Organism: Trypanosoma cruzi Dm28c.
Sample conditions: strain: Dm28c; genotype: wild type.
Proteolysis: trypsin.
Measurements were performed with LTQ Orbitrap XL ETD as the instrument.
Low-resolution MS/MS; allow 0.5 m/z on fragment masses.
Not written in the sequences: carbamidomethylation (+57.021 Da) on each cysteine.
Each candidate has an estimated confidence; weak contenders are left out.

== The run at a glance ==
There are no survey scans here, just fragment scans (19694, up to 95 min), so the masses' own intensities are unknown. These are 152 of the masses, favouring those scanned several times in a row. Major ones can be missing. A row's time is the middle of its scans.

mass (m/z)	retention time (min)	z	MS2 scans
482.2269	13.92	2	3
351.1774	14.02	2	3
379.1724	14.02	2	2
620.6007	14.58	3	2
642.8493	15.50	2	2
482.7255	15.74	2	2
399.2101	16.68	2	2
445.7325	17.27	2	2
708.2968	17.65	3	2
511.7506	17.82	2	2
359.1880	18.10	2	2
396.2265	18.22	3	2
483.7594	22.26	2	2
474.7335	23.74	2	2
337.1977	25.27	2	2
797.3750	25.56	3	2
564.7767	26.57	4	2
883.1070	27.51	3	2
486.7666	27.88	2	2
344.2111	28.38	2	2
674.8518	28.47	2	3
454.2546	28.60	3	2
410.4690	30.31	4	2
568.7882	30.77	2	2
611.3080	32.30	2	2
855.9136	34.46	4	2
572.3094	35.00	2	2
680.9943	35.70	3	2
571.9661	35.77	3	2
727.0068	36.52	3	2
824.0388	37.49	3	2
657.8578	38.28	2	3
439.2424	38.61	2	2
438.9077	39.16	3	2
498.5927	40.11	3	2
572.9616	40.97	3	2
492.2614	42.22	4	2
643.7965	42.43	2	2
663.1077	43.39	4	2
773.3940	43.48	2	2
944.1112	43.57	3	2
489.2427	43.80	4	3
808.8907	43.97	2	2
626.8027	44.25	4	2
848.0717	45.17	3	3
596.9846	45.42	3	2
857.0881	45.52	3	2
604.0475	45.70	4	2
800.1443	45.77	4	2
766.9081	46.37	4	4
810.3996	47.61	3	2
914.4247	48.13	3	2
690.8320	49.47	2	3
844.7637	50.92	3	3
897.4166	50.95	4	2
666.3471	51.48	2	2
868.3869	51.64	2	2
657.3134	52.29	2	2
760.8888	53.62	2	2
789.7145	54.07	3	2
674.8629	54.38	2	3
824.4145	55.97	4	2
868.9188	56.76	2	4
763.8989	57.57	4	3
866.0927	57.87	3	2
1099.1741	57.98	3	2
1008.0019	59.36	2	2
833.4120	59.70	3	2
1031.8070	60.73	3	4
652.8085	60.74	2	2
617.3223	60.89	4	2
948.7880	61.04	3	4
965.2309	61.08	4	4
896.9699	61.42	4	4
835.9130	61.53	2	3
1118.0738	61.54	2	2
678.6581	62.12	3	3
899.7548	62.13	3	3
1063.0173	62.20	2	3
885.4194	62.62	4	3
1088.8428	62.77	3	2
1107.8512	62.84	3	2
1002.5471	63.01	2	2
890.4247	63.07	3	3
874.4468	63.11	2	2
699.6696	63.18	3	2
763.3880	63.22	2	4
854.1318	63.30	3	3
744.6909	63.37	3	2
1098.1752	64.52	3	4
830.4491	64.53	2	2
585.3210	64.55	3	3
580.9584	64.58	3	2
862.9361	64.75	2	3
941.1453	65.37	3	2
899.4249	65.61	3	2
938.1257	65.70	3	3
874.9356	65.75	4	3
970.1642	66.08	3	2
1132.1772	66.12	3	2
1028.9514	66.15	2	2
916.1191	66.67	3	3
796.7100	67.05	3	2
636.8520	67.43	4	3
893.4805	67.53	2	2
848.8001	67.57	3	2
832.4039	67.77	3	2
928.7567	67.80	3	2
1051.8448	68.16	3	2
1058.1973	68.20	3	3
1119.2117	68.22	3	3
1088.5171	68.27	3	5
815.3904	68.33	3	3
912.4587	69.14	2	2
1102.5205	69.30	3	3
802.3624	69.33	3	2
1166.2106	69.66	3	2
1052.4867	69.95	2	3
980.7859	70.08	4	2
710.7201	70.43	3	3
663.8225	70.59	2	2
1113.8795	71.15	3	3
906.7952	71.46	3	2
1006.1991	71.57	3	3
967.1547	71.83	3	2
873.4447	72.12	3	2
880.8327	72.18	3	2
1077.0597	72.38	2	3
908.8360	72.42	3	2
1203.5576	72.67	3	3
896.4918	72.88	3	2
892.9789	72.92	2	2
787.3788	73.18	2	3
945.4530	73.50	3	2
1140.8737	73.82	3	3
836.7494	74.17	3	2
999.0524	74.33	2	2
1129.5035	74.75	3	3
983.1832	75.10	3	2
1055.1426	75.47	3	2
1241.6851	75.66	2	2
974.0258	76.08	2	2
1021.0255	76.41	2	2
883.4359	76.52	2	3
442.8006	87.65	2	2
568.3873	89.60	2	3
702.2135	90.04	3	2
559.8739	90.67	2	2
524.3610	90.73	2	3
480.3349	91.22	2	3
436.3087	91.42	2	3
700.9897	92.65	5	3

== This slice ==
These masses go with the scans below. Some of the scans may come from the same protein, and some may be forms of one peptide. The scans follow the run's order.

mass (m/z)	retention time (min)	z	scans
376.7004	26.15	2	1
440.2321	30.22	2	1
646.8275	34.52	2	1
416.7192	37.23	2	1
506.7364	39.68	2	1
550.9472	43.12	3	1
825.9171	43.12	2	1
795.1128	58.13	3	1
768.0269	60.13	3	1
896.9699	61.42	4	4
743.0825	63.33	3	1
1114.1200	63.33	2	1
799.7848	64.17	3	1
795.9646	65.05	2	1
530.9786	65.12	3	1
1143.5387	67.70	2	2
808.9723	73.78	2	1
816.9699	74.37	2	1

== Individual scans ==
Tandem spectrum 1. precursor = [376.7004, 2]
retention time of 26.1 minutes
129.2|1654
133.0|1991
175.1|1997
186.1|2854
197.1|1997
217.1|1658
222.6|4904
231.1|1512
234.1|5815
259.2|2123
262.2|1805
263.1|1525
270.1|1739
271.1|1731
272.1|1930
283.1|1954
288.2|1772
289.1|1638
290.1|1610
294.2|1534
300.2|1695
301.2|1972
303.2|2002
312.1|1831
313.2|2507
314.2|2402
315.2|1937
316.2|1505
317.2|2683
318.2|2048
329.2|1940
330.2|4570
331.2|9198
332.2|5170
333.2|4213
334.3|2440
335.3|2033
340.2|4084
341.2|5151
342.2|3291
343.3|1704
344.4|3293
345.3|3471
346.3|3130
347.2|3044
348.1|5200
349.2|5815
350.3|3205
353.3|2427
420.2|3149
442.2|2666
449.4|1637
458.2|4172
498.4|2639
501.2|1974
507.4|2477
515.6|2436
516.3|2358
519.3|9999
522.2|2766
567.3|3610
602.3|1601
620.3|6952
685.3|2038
Possible sequences:
1. GKSFVTN (confidence 0.95)
Ion assignments: 133.0 (y1), 186.1 (b2), 217.1 (y2-NH3), 234.1 (y2), 348.1 (y6(2+)), 420.2 (b4), 519.3 (b5), 567.3 (y5), 602.3 (b6-H2O), 620.3 (b6)

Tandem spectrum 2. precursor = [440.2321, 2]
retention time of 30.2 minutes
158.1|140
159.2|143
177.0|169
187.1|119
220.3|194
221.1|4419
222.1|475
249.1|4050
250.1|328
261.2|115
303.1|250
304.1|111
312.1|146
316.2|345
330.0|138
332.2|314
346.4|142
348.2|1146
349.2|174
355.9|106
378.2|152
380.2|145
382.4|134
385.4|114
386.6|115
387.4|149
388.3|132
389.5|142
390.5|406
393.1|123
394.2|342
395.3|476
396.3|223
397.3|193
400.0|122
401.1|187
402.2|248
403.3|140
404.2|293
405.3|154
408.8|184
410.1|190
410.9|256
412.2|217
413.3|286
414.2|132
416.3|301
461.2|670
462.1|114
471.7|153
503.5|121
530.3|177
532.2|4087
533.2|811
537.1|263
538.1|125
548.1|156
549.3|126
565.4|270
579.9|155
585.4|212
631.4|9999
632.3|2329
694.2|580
Possible sequences:
1. TFVAEAGGK (confidence 0.99)
Ion assignments: 221.1 (a2), 249.1 (b2), 316.2 (y7(2+)), 332.2 (y4), 348.2 (b3), 461.2 (y5), 462.1 (y5+i), 532.2 (y6), 533.2 (y6+i), 631.4 (y7), 632.3 (y7+i)

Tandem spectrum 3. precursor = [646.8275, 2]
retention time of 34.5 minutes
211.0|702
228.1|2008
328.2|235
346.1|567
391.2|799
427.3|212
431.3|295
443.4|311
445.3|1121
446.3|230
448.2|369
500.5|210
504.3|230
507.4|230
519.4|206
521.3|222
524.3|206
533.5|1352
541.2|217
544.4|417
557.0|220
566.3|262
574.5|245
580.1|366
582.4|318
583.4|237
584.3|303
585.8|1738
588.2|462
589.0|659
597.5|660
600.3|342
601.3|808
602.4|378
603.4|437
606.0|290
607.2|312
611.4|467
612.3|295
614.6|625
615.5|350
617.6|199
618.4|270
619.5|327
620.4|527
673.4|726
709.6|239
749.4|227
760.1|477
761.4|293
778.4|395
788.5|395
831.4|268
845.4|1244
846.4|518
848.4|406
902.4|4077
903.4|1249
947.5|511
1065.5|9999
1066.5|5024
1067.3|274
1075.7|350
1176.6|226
Possible sequences:
1. VQYGGDEVVQAK (confidence 0.99)
Ion assignments: 211.0 (b2-NH3), 228.1 (b2), 346.1 (y3), 391.2 (b3), 427.3 (y4-H2O), 431.3 (b4-NH3), 445.3 (y4), 446.3 (y4+i), 448.2 (b4), 533.5 (y10(2+)), 544.4 (y5), 620.4 (b6), 673.4 (y6), 749.4 (b7), 788.5 (y7), 831.4 (b8-NH3), 845.4 (y8), 846.4 (y8+i), 848.4 (b8), 902.4 (y9), 903.4 (y9+i), 947.5 (b9), 1065.5 (y10), 1066.5 (y10+i), 1176.6 (y11-NH3)

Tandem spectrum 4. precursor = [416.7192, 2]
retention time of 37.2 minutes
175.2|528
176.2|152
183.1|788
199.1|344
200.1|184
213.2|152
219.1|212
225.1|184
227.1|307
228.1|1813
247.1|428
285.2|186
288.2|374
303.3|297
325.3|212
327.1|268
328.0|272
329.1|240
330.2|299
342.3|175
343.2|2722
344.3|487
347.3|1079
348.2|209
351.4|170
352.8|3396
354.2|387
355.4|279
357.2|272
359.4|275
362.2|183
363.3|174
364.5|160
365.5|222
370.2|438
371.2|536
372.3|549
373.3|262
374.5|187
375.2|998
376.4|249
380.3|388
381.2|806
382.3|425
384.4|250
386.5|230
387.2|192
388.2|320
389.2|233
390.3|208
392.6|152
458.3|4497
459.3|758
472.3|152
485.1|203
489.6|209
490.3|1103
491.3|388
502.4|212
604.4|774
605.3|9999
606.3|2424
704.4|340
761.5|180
Possible sequences:
1. AGVFDPAR (confidence 0.99)
Ion assignments: 175.2 (y1), 228.1 (b3), 325.3 (y3-H2O), 343.2 (y3), 347.3 (a4), 352.8 (y6(2+)), 357.2 (b4-H2O), 375.2 (b4), 376.4 (b4+i), 381.2 (y7(2+)), 458.3 (y4), 459.3 (y4+i), 490.3 (b5), 491.3 (b5+i), 605.3 (y5), 606.3 (y5+i), 704.4 (y6)

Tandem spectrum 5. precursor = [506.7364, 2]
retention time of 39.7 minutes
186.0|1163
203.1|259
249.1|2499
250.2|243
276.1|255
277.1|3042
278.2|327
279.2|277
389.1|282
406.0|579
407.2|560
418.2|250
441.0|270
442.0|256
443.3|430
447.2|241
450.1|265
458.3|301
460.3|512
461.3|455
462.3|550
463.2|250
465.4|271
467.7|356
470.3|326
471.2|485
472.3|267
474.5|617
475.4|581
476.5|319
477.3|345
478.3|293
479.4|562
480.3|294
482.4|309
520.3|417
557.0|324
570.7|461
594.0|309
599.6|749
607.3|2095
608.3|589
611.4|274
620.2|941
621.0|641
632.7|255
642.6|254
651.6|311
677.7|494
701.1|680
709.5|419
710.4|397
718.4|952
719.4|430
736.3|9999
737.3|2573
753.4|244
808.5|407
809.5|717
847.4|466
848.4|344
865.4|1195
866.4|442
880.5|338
Possible sequences:
1. FEESLMEK (confidence 0.99)
Ion assignments: 249.1 (a2), 276.1 (y2), 277.1 (b2), 406.0 (b3), 520.3 (y4), 607.3 (y5), 608.3 (y5+i), 718.4 (y6-H2O), 719.4 (y6-H2O+i), 736.3 (y6), 847.4 (y7-H2O), 865.4 (y7), 866.4 (b7)

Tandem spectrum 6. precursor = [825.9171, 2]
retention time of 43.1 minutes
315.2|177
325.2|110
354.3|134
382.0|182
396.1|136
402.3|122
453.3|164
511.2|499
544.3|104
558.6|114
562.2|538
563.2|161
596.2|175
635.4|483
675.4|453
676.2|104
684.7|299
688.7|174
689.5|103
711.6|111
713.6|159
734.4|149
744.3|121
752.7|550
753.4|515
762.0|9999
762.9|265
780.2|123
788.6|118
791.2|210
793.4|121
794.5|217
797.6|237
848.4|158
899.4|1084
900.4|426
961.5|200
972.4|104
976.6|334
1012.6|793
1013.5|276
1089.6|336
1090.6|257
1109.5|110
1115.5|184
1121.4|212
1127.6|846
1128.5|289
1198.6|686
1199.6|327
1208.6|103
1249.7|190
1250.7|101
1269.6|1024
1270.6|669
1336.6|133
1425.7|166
Possible sequences:
1. GAPGVAADLSHICSPAK (confidence 0.99)
Ion assignments: 315.2 (y3), 402.3 (y4), 562.2 (y5), 563.2 (y5+i), 635.4 (y12(2+)), 675.4 (y6), 676.2 (y6+i), 762.0 (y15(2+)), 794.5 (y7-H2O), 797.6 (y16(2+)), 899.4 (y8), 900.4 (y8+i), 976.6 (b11), 1012.6 (y9), 1013.5 (y9+i), 1089.6 (b12), 1090.6 (b12+i), 1127.6 (y10), 1128.5 (y10+i), 1198.6 (y11), 1199.6 (y11+i), 1249.7 (b13), 1250.7 (b13+i), 1269.6 (y12), 1270.6 (y12+i)

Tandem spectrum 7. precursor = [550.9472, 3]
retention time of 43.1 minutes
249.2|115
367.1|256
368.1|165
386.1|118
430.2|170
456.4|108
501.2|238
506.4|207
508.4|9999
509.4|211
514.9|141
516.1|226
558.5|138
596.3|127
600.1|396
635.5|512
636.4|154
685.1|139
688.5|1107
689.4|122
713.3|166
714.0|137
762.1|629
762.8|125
Possible sequences:
1. GAPGVAADLSHICSPAK (confidence 0.90)
Ion assignments: 506.4 (b7-H2O), 508.4 (y15(3+)), 600.1 (y11(2+)), 635.5 (y12(2+)), 762.1 (y15(2+))

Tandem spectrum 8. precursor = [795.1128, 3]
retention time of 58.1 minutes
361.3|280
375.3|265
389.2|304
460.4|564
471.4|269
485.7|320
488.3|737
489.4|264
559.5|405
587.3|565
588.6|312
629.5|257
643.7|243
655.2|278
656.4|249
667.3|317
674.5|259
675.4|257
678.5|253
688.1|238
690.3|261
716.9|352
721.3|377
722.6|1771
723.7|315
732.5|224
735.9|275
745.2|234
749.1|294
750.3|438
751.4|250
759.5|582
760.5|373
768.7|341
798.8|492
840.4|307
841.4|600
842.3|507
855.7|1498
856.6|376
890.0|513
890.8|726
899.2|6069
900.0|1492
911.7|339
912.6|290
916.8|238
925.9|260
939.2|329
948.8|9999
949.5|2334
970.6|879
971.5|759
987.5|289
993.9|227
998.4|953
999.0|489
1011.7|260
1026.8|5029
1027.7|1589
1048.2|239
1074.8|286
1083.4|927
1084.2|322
Possible sequences:
1. AFIGVVSNPVNS(fo)TVPIAAETLKK (confidence 0.45)
2. AFIGVVSNPVNST(fo)VPIAAETLKK (confidence 0.30)
3. AFIGVVS(fo)NPVNSTVPIAAETLKK (confidence 0.10)
Too few site-determining ions to place the modification firmly.
Ion assignments, taking the likeliest candidate: 389.2 (b4), 488.3 (b5), 587.3 (b6), 674.5 (b7), 722.6 (y21(3+)), 855.7 (y16(2+)), 899.2 (y17(2+)), 948.8 (y18(2+)), 970.6 (y9), 998.4 (y19(2+) or b20(2+)), 1026.8 (y20(2+)), 1083.4 (y21(2+))

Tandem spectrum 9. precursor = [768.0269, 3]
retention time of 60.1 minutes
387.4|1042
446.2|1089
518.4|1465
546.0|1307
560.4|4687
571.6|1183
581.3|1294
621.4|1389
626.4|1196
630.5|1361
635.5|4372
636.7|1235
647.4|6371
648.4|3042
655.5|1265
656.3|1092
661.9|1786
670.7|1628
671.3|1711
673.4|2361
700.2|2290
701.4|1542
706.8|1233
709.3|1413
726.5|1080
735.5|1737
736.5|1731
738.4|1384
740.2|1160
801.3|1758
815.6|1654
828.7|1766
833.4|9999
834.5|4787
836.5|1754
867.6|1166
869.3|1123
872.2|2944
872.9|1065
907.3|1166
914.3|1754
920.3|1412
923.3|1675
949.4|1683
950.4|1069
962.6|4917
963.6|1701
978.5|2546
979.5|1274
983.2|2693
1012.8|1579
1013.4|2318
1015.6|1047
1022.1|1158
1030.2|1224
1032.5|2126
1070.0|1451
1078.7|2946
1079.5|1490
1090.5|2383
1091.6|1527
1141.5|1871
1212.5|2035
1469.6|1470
Possible sequences:
1. DGAGSATLSM(ox)AYAGAEWSNSVLK (confidence 0.99)
Ion assignments: 546.0 (y10(2+)), 560.4 (y5), 571.6 (b12(2+)), 581.3 (y11(2+)), 626.4 (b14-H2O(2+)), 635.5 (b14(2+)), 647.4 (y6), 648.4 (y6+i), 661.9 (b15-H2O(2+)), 673.4 (b8), 726.5 (b16-H2O(2+)), 735.5 (b16(2+)), 815.6 (y15(2+)), 828.7 (b17(2+)), 833.4 (y7), 834.5 (y7+i), 872.2 (y16(2+) or b18(2+)), 962.6 (y8), 963.6 (y8+i), 978.5 (b11), 979.5 (b11+i), 1022.1 (b21(2+)), 1030.2 (y20(2+)), 1078.7 (b22(2+)), 1090.5 (y10), 1091.6 (y10+i), 1141.5 (b12), 1212.5 (b13), 1469.6 (b16)

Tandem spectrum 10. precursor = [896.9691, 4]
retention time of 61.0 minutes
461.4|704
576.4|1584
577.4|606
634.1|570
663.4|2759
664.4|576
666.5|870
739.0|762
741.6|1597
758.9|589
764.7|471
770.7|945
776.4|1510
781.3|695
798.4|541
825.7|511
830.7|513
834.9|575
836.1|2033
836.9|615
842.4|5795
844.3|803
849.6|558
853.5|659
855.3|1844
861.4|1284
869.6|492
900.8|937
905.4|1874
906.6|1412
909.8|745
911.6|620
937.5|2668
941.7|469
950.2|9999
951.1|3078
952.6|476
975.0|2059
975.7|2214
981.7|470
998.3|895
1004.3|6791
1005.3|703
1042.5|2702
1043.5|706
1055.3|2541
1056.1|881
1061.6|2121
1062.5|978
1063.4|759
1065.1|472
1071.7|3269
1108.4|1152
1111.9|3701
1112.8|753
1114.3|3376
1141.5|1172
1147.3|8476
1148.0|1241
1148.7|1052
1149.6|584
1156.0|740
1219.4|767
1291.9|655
Possible sequences:
1. SPYDVHVPVVGGHSGPTIVPLLSQSGVELSDSQVK (confidence 0.99)
Ion assignments: 461.4 (y4), 576.4 (y5), 577.4 (y5+i), 663.4 (y6), 664.4 (y6+i), 739.0 (y14(2+)), 741.6 (b22(3+)), 770.7 (b23(3+)), 776.4 (y7), 798.4 (b7), 842.4 (b25(3+)), 844.3 (b17(2+) or y16(2+)), 861.4 (b26(3+)), 900.8 (b18(2+)), 905.4 (y8), 937.5 (b28(3+)), 950.2 (y18(2+) or b19(2+)), 975.0 (b29(3+)), 1004.3 (b30(3+)), 1042.5 (b31(3+)), 1055.3 (b21(2+)), 1061.6 (y10), 1062.5 (y10+i), 1071.7 (b32(3+)), 1111.9 (b22(2+)), 1114.3 (b33(3+)), 1147.3 (b34(3+)), 1148.7 (y11), 1149.6 (y11+i), 1219.4 (b24(2+))

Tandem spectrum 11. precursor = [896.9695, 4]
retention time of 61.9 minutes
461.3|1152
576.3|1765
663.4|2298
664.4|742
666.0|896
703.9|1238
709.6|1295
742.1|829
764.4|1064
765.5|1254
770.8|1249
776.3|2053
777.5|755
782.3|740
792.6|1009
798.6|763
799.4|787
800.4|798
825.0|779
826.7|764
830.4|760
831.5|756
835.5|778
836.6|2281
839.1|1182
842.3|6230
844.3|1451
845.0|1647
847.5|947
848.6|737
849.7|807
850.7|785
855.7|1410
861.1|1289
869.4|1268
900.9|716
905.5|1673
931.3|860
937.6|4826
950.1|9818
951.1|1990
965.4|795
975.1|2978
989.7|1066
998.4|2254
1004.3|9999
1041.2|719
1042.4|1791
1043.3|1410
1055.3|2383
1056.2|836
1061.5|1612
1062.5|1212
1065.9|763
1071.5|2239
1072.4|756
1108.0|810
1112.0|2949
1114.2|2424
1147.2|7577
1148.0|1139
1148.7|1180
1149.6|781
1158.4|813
The same precursor as scan 10. The peaks in common include that scan's b34(3+), y4, y5, y6, y7, y8, y10 and y11.
Possible sequences:
1. SPYDVHVPVVGGHSGPTIVPLLSQSGVELSDSQVK (confidence 0.99)
Ion assignments: 461.3 (y4), 576.3 (y5), 663.4 (y6), 664.4 (y6+i), 776.3 (y7), 777.5 (y7+i), 798.6 (b7), 842.3 (b25(3+)), 844.3 (b17(2+) or y16(2+)), 905.5 (y8), 937.6 (b28(3+)), 950.1 (y18(2+) or b19(2+)), 989.7 (b20-H2O(2+)), 1004.3 (y9 or b30(3+)), 1055.3 (b21(2+)), 1061.5 (y10), 1062.5 (y10+i), 1114.2 (b33(3+)), 1147.2 (b34(3+)), 1148.7 (y11), 1149.6 (y11+i)

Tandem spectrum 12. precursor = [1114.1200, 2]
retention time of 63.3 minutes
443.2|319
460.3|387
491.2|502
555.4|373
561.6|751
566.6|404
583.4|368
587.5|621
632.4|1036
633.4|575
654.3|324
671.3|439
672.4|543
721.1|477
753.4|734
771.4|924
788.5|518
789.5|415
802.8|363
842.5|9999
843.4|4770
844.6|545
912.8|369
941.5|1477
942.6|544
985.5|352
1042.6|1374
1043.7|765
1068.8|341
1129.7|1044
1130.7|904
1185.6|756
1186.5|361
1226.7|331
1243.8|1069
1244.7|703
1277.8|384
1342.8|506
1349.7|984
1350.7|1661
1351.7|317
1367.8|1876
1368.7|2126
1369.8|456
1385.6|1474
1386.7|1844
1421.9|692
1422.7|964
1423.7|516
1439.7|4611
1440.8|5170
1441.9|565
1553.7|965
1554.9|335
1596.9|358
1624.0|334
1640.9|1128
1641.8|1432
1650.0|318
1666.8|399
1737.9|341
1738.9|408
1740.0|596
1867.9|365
Possible sequences:
1. AFIGVVSNPVNSTVPIAAETLK (confidence 0.99)
Ion assignments: 460.3 (a5), 587.5 (b6), 632.4 (y6), 771.4 (b8-NH3), 788.5 (b8), 842.5 (y8), 843.4 (y8+i), 941.5 (y9), 942.6 (y9+i), 1042.6 (y10), 1043.7 (y10+i), 1129.7 (y11), 1130.7 (y11+i), 1185.6 (b12), 1186.5 (b12+i), 1226.7 (y12-NH3), 1243.8 (y12), 1244.7 (y12+i), 1342.8 (y13), 1367.8 (b14-H2O), 1368.7 (b14-NH3), 1369.8 (b14-NH3+i), 1385.6 (b14), 1421.9 (y14-H2O), 1422.7 (y14-NH3), 1423.7 (y14-NH3+i), 1439.7 (y14), 1440.8 (y14+i), 1553.7 (y15), 1554.9 (y15+i), 1624.0 (y16-NH3), 1640.9 (y16), 1641.8 (y16+i), 1650.0 (b17-NH3), 1666.8 (b17), 1737.9 (b18), 1738.9 (b18+i), 1740.0 (y17)

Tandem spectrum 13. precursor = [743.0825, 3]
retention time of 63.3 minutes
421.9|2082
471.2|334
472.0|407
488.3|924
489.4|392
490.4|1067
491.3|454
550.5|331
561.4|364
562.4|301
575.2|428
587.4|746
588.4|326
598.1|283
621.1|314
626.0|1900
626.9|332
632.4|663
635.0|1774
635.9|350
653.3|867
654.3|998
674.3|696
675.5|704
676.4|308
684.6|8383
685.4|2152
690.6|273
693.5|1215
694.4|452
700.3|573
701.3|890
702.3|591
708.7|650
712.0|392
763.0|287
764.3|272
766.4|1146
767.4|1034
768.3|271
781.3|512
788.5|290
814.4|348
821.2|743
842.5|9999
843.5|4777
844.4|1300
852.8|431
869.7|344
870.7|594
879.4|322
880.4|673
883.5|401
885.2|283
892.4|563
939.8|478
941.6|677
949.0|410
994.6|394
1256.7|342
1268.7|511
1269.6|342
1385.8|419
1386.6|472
Same neutral mass as scan 12, at another charge and at about the same time. Shared peaks include scan 12's b6, b8, b14, y6, y8 and y9.
Possible sequences:
1. AFIGVVSNPVNSTVPIAAETLK (confidence 0.90)
Ion assignments: 421.9 (y8(2+)), 488.3 (b5), 489.4 (b5+i), 490.4 (y4), 491.3 (y4+i), 561.4 (y5), 587.4 (b6), 588.4 (b6+i), 632.4 (y6), 635.0 (b13-H2O(2+)), 674.3 (b7), 684.6 (b14-H2O(2+)), 693.5 (b14(2+)), 788.5 (b8), 821.2 (y16(2+)), 842.5 (y8), 843.5 (y8+i), 870.7 (y17(2+)), 941.6 (y9), 1268.7 (b13-H2O), 1385.8 (b14)

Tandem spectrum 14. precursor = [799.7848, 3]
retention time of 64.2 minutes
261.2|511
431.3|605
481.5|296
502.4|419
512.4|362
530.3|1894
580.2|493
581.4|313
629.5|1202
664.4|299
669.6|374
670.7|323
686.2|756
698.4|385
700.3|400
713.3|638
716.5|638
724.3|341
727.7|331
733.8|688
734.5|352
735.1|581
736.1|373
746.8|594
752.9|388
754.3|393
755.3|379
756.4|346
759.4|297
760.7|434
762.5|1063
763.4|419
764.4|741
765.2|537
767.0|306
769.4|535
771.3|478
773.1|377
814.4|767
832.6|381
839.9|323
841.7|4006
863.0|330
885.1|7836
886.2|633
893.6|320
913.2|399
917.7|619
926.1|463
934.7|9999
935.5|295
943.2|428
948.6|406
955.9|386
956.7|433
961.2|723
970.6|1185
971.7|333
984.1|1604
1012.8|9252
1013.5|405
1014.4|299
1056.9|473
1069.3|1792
Possible sequences:
1. (ac)-AFIGVVSNPVNSTVPIAAETLKK (confidence 0.90)
Ion assignments: 261.2 (b2), 431.3 (b4), 530.3 (b5), 629.5 (b6 or y12(2+)), 716.5 (b7), 762.5 (y22(3+)), 841.7 (y16(2+)), 885.1 (y17(2+)), 934.7 (y18(2+)), 970.6 (y9), 971.7 (y9+i), 984.1 (y19(2+)), 1012.8 (y20(2+)), 1069.3 (y21(2+))

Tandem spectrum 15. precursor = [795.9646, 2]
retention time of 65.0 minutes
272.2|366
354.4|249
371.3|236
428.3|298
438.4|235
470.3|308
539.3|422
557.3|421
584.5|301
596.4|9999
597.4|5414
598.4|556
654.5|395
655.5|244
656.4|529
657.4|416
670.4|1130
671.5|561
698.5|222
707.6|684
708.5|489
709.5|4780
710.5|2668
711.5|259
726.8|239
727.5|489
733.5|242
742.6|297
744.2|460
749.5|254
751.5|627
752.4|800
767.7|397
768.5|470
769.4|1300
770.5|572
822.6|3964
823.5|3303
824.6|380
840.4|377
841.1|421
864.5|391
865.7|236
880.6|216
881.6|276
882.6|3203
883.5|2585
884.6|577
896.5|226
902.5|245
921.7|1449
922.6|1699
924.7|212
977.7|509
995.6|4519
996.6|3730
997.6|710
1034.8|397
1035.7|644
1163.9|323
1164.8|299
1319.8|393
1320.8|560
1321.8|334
Possible sequences:
1. ALDGAELVLIPAGVPR (confidence 0.99)
Ion assignments: 371.3 (y3), 539.3 (b6-H2O), 557.3 (b6), 596.4 (y6), 670.4 (b7), 671.5 (b7+i), 709.5 (y7), 710.5 (y7+i), 751.5 (b8-H2O), 752.4 (b8-NH3), 769.4 (b8), 770.5 (b8+i), 822.6 (y8), 864.5 (b9-H2O), 865.7 (b9-H2O+i), 882.6 (b9), 921.7 (y9), 977.7 (b10-H2O), 995.6 (b10), 1034.8 (y10), 1319.8 (b14)

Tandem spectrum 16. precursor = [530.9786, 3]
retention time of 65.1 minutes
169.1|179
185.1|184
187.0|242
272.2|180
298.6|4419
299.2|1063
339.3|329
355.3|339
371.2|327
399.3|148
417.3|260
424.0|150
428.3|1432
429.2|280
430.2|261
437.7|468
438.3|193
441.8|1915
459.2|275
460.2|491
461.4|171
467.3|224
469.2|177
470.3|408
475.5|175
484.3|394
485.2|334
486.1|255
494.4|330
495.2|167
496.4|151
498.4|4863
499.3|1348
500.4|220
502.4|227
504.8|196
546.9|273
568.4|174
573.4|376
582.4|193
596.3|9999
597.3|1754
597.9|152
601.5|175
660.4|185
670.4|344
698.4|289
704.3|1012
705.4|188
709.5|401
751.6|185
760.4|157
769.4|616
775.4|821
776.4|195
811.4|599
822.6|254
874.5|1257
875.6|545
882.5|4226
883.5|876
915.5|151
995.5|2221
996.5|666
Same neutral mass as scan 15, in a different charge state and at about the same time. Recurring here: that scan's b7, b8, b9, b10, y3, y6, y7 and y8.
Possible sequences:
1. ALDGAELVLIPAGVPR (confidence 0.99)
Ion assignments: 298.6 (y6(2+)), 339.3 (b4-H2O), 355.3 (y7(2+)), 371.2 (y3), 428.3 (y4 or b5), 441.8 (b9(2+)), 498.4 (b10(2+)), 499.3 (y5), 500.4 (y5+i), 546.9 (b11(2+)), 596.3 (y6), 597.3 (y6+i), 670.4 (b7), 704.3 (y14(2+)), 709.5 (y7), 769.4 (b8), 822.6 (y8), 882.5 (b9), 883.5 (b9+i), 995.5 (b10), 996.5 (b10+i)

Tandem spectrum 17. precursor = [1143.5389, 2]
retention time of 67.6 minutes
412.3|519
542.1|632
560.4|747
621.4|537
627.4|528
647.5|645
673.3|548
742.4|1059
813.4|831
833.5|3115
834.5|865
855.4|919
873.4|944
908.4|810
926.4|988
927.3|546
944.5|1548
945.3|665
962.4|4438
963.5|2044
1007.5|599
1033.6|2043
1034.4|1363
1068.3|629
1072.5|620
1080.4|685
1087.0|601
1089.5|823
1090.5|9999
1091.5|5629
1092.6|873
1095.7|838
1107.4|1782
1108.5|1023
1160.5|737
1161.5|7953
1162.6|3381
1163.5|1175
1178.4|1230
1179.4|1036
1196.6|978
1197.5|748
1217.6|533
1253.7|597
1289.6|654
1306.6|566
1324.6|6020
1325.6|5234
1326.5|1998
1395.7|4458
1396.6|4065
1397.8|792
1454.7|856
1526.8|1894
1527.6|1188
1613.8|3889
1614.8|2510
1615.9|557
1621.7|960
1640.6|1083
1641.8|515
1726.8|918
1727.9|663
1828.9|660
Against scan 9, this peptide measures about 16.00 Da lighter. Shared peaks include that scan's b8, y5, y6, y7 and y10. Shifted by that mass: that scan's b13 to 1196.6.
Possible sequences:
1. DGAGSATLSMAYAGAEWSNSVLK (confidence 0.99)
Ion assignments: 542.1 (b7-H2O), 560.4 (y5), 647.5 (y6), 673.3 (b8), 742.4 (b9-H2O), 833.5 (y7), 834.5 (y7+i), 873.4 (b10-H2O), 944.5 (y8-H2O or b11-H2O), 962.4 (b11 or y8), 1033.6 (y9), 1034.4 (y9+i), 1072.5 (y10-H2O), 1090.5 (y10), 1091.5 (y10+i), 1107.4 (b12-H2O), 1108.5 (b12-H2O+i), 1161.5 (y11), 1162.6 (y11+i), 1178.4 (b13-H2O), 1179.4 (b13-H2O+i), 1196.6 (b13), 1197.5 (b13+i), 1253.7 (b14), 1324.6 (y12), 1325.6 (y12+i), 1395.7 (y13), 1396.6 (y13+i), 1526.8 (y14), 1527.6 (y14+i), 1613.8 (y15), 1614.8 (y15+i), 1621.7 (b17-H2O), 1726.8 (y16), 1727.9 (y16+i)

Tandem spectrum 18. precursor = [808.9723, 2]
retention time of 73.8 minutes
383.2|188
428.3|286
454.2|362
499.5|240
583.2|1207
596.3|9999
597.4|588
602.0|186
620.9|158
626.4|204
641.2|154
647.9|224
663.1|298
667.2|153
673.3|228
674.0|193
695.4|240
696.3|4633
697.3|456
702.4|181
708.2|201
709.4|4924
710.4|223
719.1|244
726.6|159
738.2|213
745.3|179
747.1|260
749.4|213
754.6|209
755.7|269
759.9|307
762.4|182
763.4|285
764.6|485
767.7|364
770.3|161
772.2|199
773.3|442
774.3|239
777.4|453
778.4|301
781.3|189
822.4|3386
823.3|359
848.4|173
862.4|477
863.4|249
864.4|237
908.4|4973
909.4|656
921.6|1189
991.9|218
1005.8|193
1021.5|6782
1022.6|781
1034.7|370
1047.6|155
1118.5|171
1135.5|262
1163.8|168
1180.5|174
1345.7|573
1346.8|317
Against scan 15, this peptide measures about 26.02 Da heavier. Shared peaks include that scan's y6, y7, y8, y9 and y10. Shifted by that mass: that scan's b6 to 583.2, b7 to 696.3, b9 to 908.4, b10 to 1021.5, b14 to 1345.7.
Possible sequences:
1. (+26)-ALDGAELVLIPAGVPR (confidence 0.90)
Ion assignments: 383.2 (b4), 428.3 (y4), 454.2 (b5), 583.2 (b6), 596.3 (y6), 597.4 (y6+i), 696.3 (b7), 697.3 (b7+i), 709.4 (y7), 710.4 (y7+i), 777.4 (b8-H2O), 822.4 (y8), 823.3 (y8+i), 908.4 (b9), 909.4 (b9+i), 921.6 (y9), 1021.5 (b10), 1022.6 (b10+i), 1034.7 (y10), 1345.7 (b14), 1346.8 (b14+i)

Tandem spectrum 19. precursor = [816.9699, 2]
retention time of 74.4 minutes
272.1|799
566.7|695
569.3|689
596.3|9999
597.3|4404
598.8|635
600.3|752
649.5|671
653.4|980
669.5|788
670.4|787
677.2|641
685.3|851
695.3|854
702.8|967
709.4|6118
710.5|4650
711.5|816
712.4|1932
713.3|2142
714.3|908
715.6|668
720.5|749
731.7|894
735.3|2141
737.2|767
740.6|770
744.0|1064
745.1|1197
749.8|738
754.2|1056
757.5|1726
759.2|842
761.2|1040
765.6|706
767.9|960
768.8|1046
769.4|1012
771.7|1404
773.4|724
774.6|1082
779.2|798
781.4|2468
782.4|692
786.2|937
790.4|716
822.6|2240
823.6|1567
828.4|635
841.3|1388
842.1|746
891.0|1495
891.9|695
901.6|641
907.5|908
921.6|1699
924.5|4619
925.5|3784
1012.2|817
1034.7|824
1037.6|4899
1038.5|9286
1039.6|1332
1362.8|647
Possible sequences:
1. (ac)-ALDGAELVLIPAGVPR (confidence 0.30)
Ion assignments: 272.1 (y2), 596.3 (y6), 597.3 (y6+i), 709.4 (y7), 712.4 (b7), 822.6 (y8), 921.6 (y9), 924.5 (b9), 1034.7 (y10), 1037.6 (b10)

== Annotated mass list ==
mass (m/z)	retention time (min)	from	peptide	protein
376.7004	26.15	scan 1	GKSFVTN	Malate dehydrogenase (V5BHN5)
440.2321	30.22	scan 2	TFVAEAGGK	Malate dehydrogenase (V5BHN5)
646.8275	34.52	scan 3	VQYGGDEVVQAK	Malate dehydrogenase (V5BHN5)
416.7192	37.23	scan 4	AGVFDPAR	Malate dehydrogenase (V5BHN5)
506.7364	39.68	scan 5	FEESLMEK	Malate dehydrogenase (V5BHN5)
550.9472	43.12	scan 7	GAPGVAADLSHICSPAK	Malate dehydrogenase (V5BHN5)
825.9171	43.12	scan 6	GAPGVAADLSHICSPAK	Malate dehydrogenase (V5BHN5)
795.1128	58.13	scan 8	AFIGVVSNPVNS(fo)TVPIAAETLKK (only a guess)	Malate dehydrogenase (V5BHN5), if the peptide is right
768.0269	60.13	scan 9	DGAGSATLSM(ox)AYAGAEWSNSVLK	Malate dehydrogenase (V5BHN5)
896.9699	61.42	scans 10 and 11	SPYDVHVPVVGGHSGPTIVPLLSQSGVELSDSQVK	Malate dehydrogenase (V5BHN5)
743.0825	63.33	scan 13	AFIGVVSNPVNSTVPIAAETLK	Malate dehydrogenase (V5BHN5)
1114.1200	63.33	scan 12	AFIGVVSNPVNSTVPIAAETLK	Malate dehydrogenase (V5BHN5)
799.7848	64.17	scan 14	(ac)-AFIGVVSNPVNSTVPIAAETLKK	Malate dehydrogenase (V5BHN5)
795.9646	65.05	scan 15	ALDGAELVLIPAGVPR	Malate dehydrogenase (V5BHN5)
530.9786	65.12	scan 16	ALDGAELVLIPAGVPR	Malate dehydrogenase (V5BHN5)
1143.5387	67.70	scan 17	DGAGSATLSMAYAGAEWSNSVLK	Malate dehydrogenase (V5BHN5)
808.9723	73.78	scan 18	(+26)-ALDGAELVLIPAGVPR	Malate dehydrogenase (V5BHN5)
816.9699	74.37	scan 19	(ac)-ALDGAELVLIPAGVPR (only a guess)	Malate dehydrogenase (V5BHN5), if the peptide is right

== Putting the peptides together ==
- Scans 1, 2, 3, 4, 5, 6, 7, 9, 10, 11, 12, 13, 14, 15, 16, 17 and 18: 11 peptides of Malate dehydrogenase (TCDM_04026, V5BHN5). These scans cover residues 45-61, 73-88, 119-149, 163-206, 212-246, 293-300 and 312-318 of its 318 residues. Scans 8 and 19 may belong here too.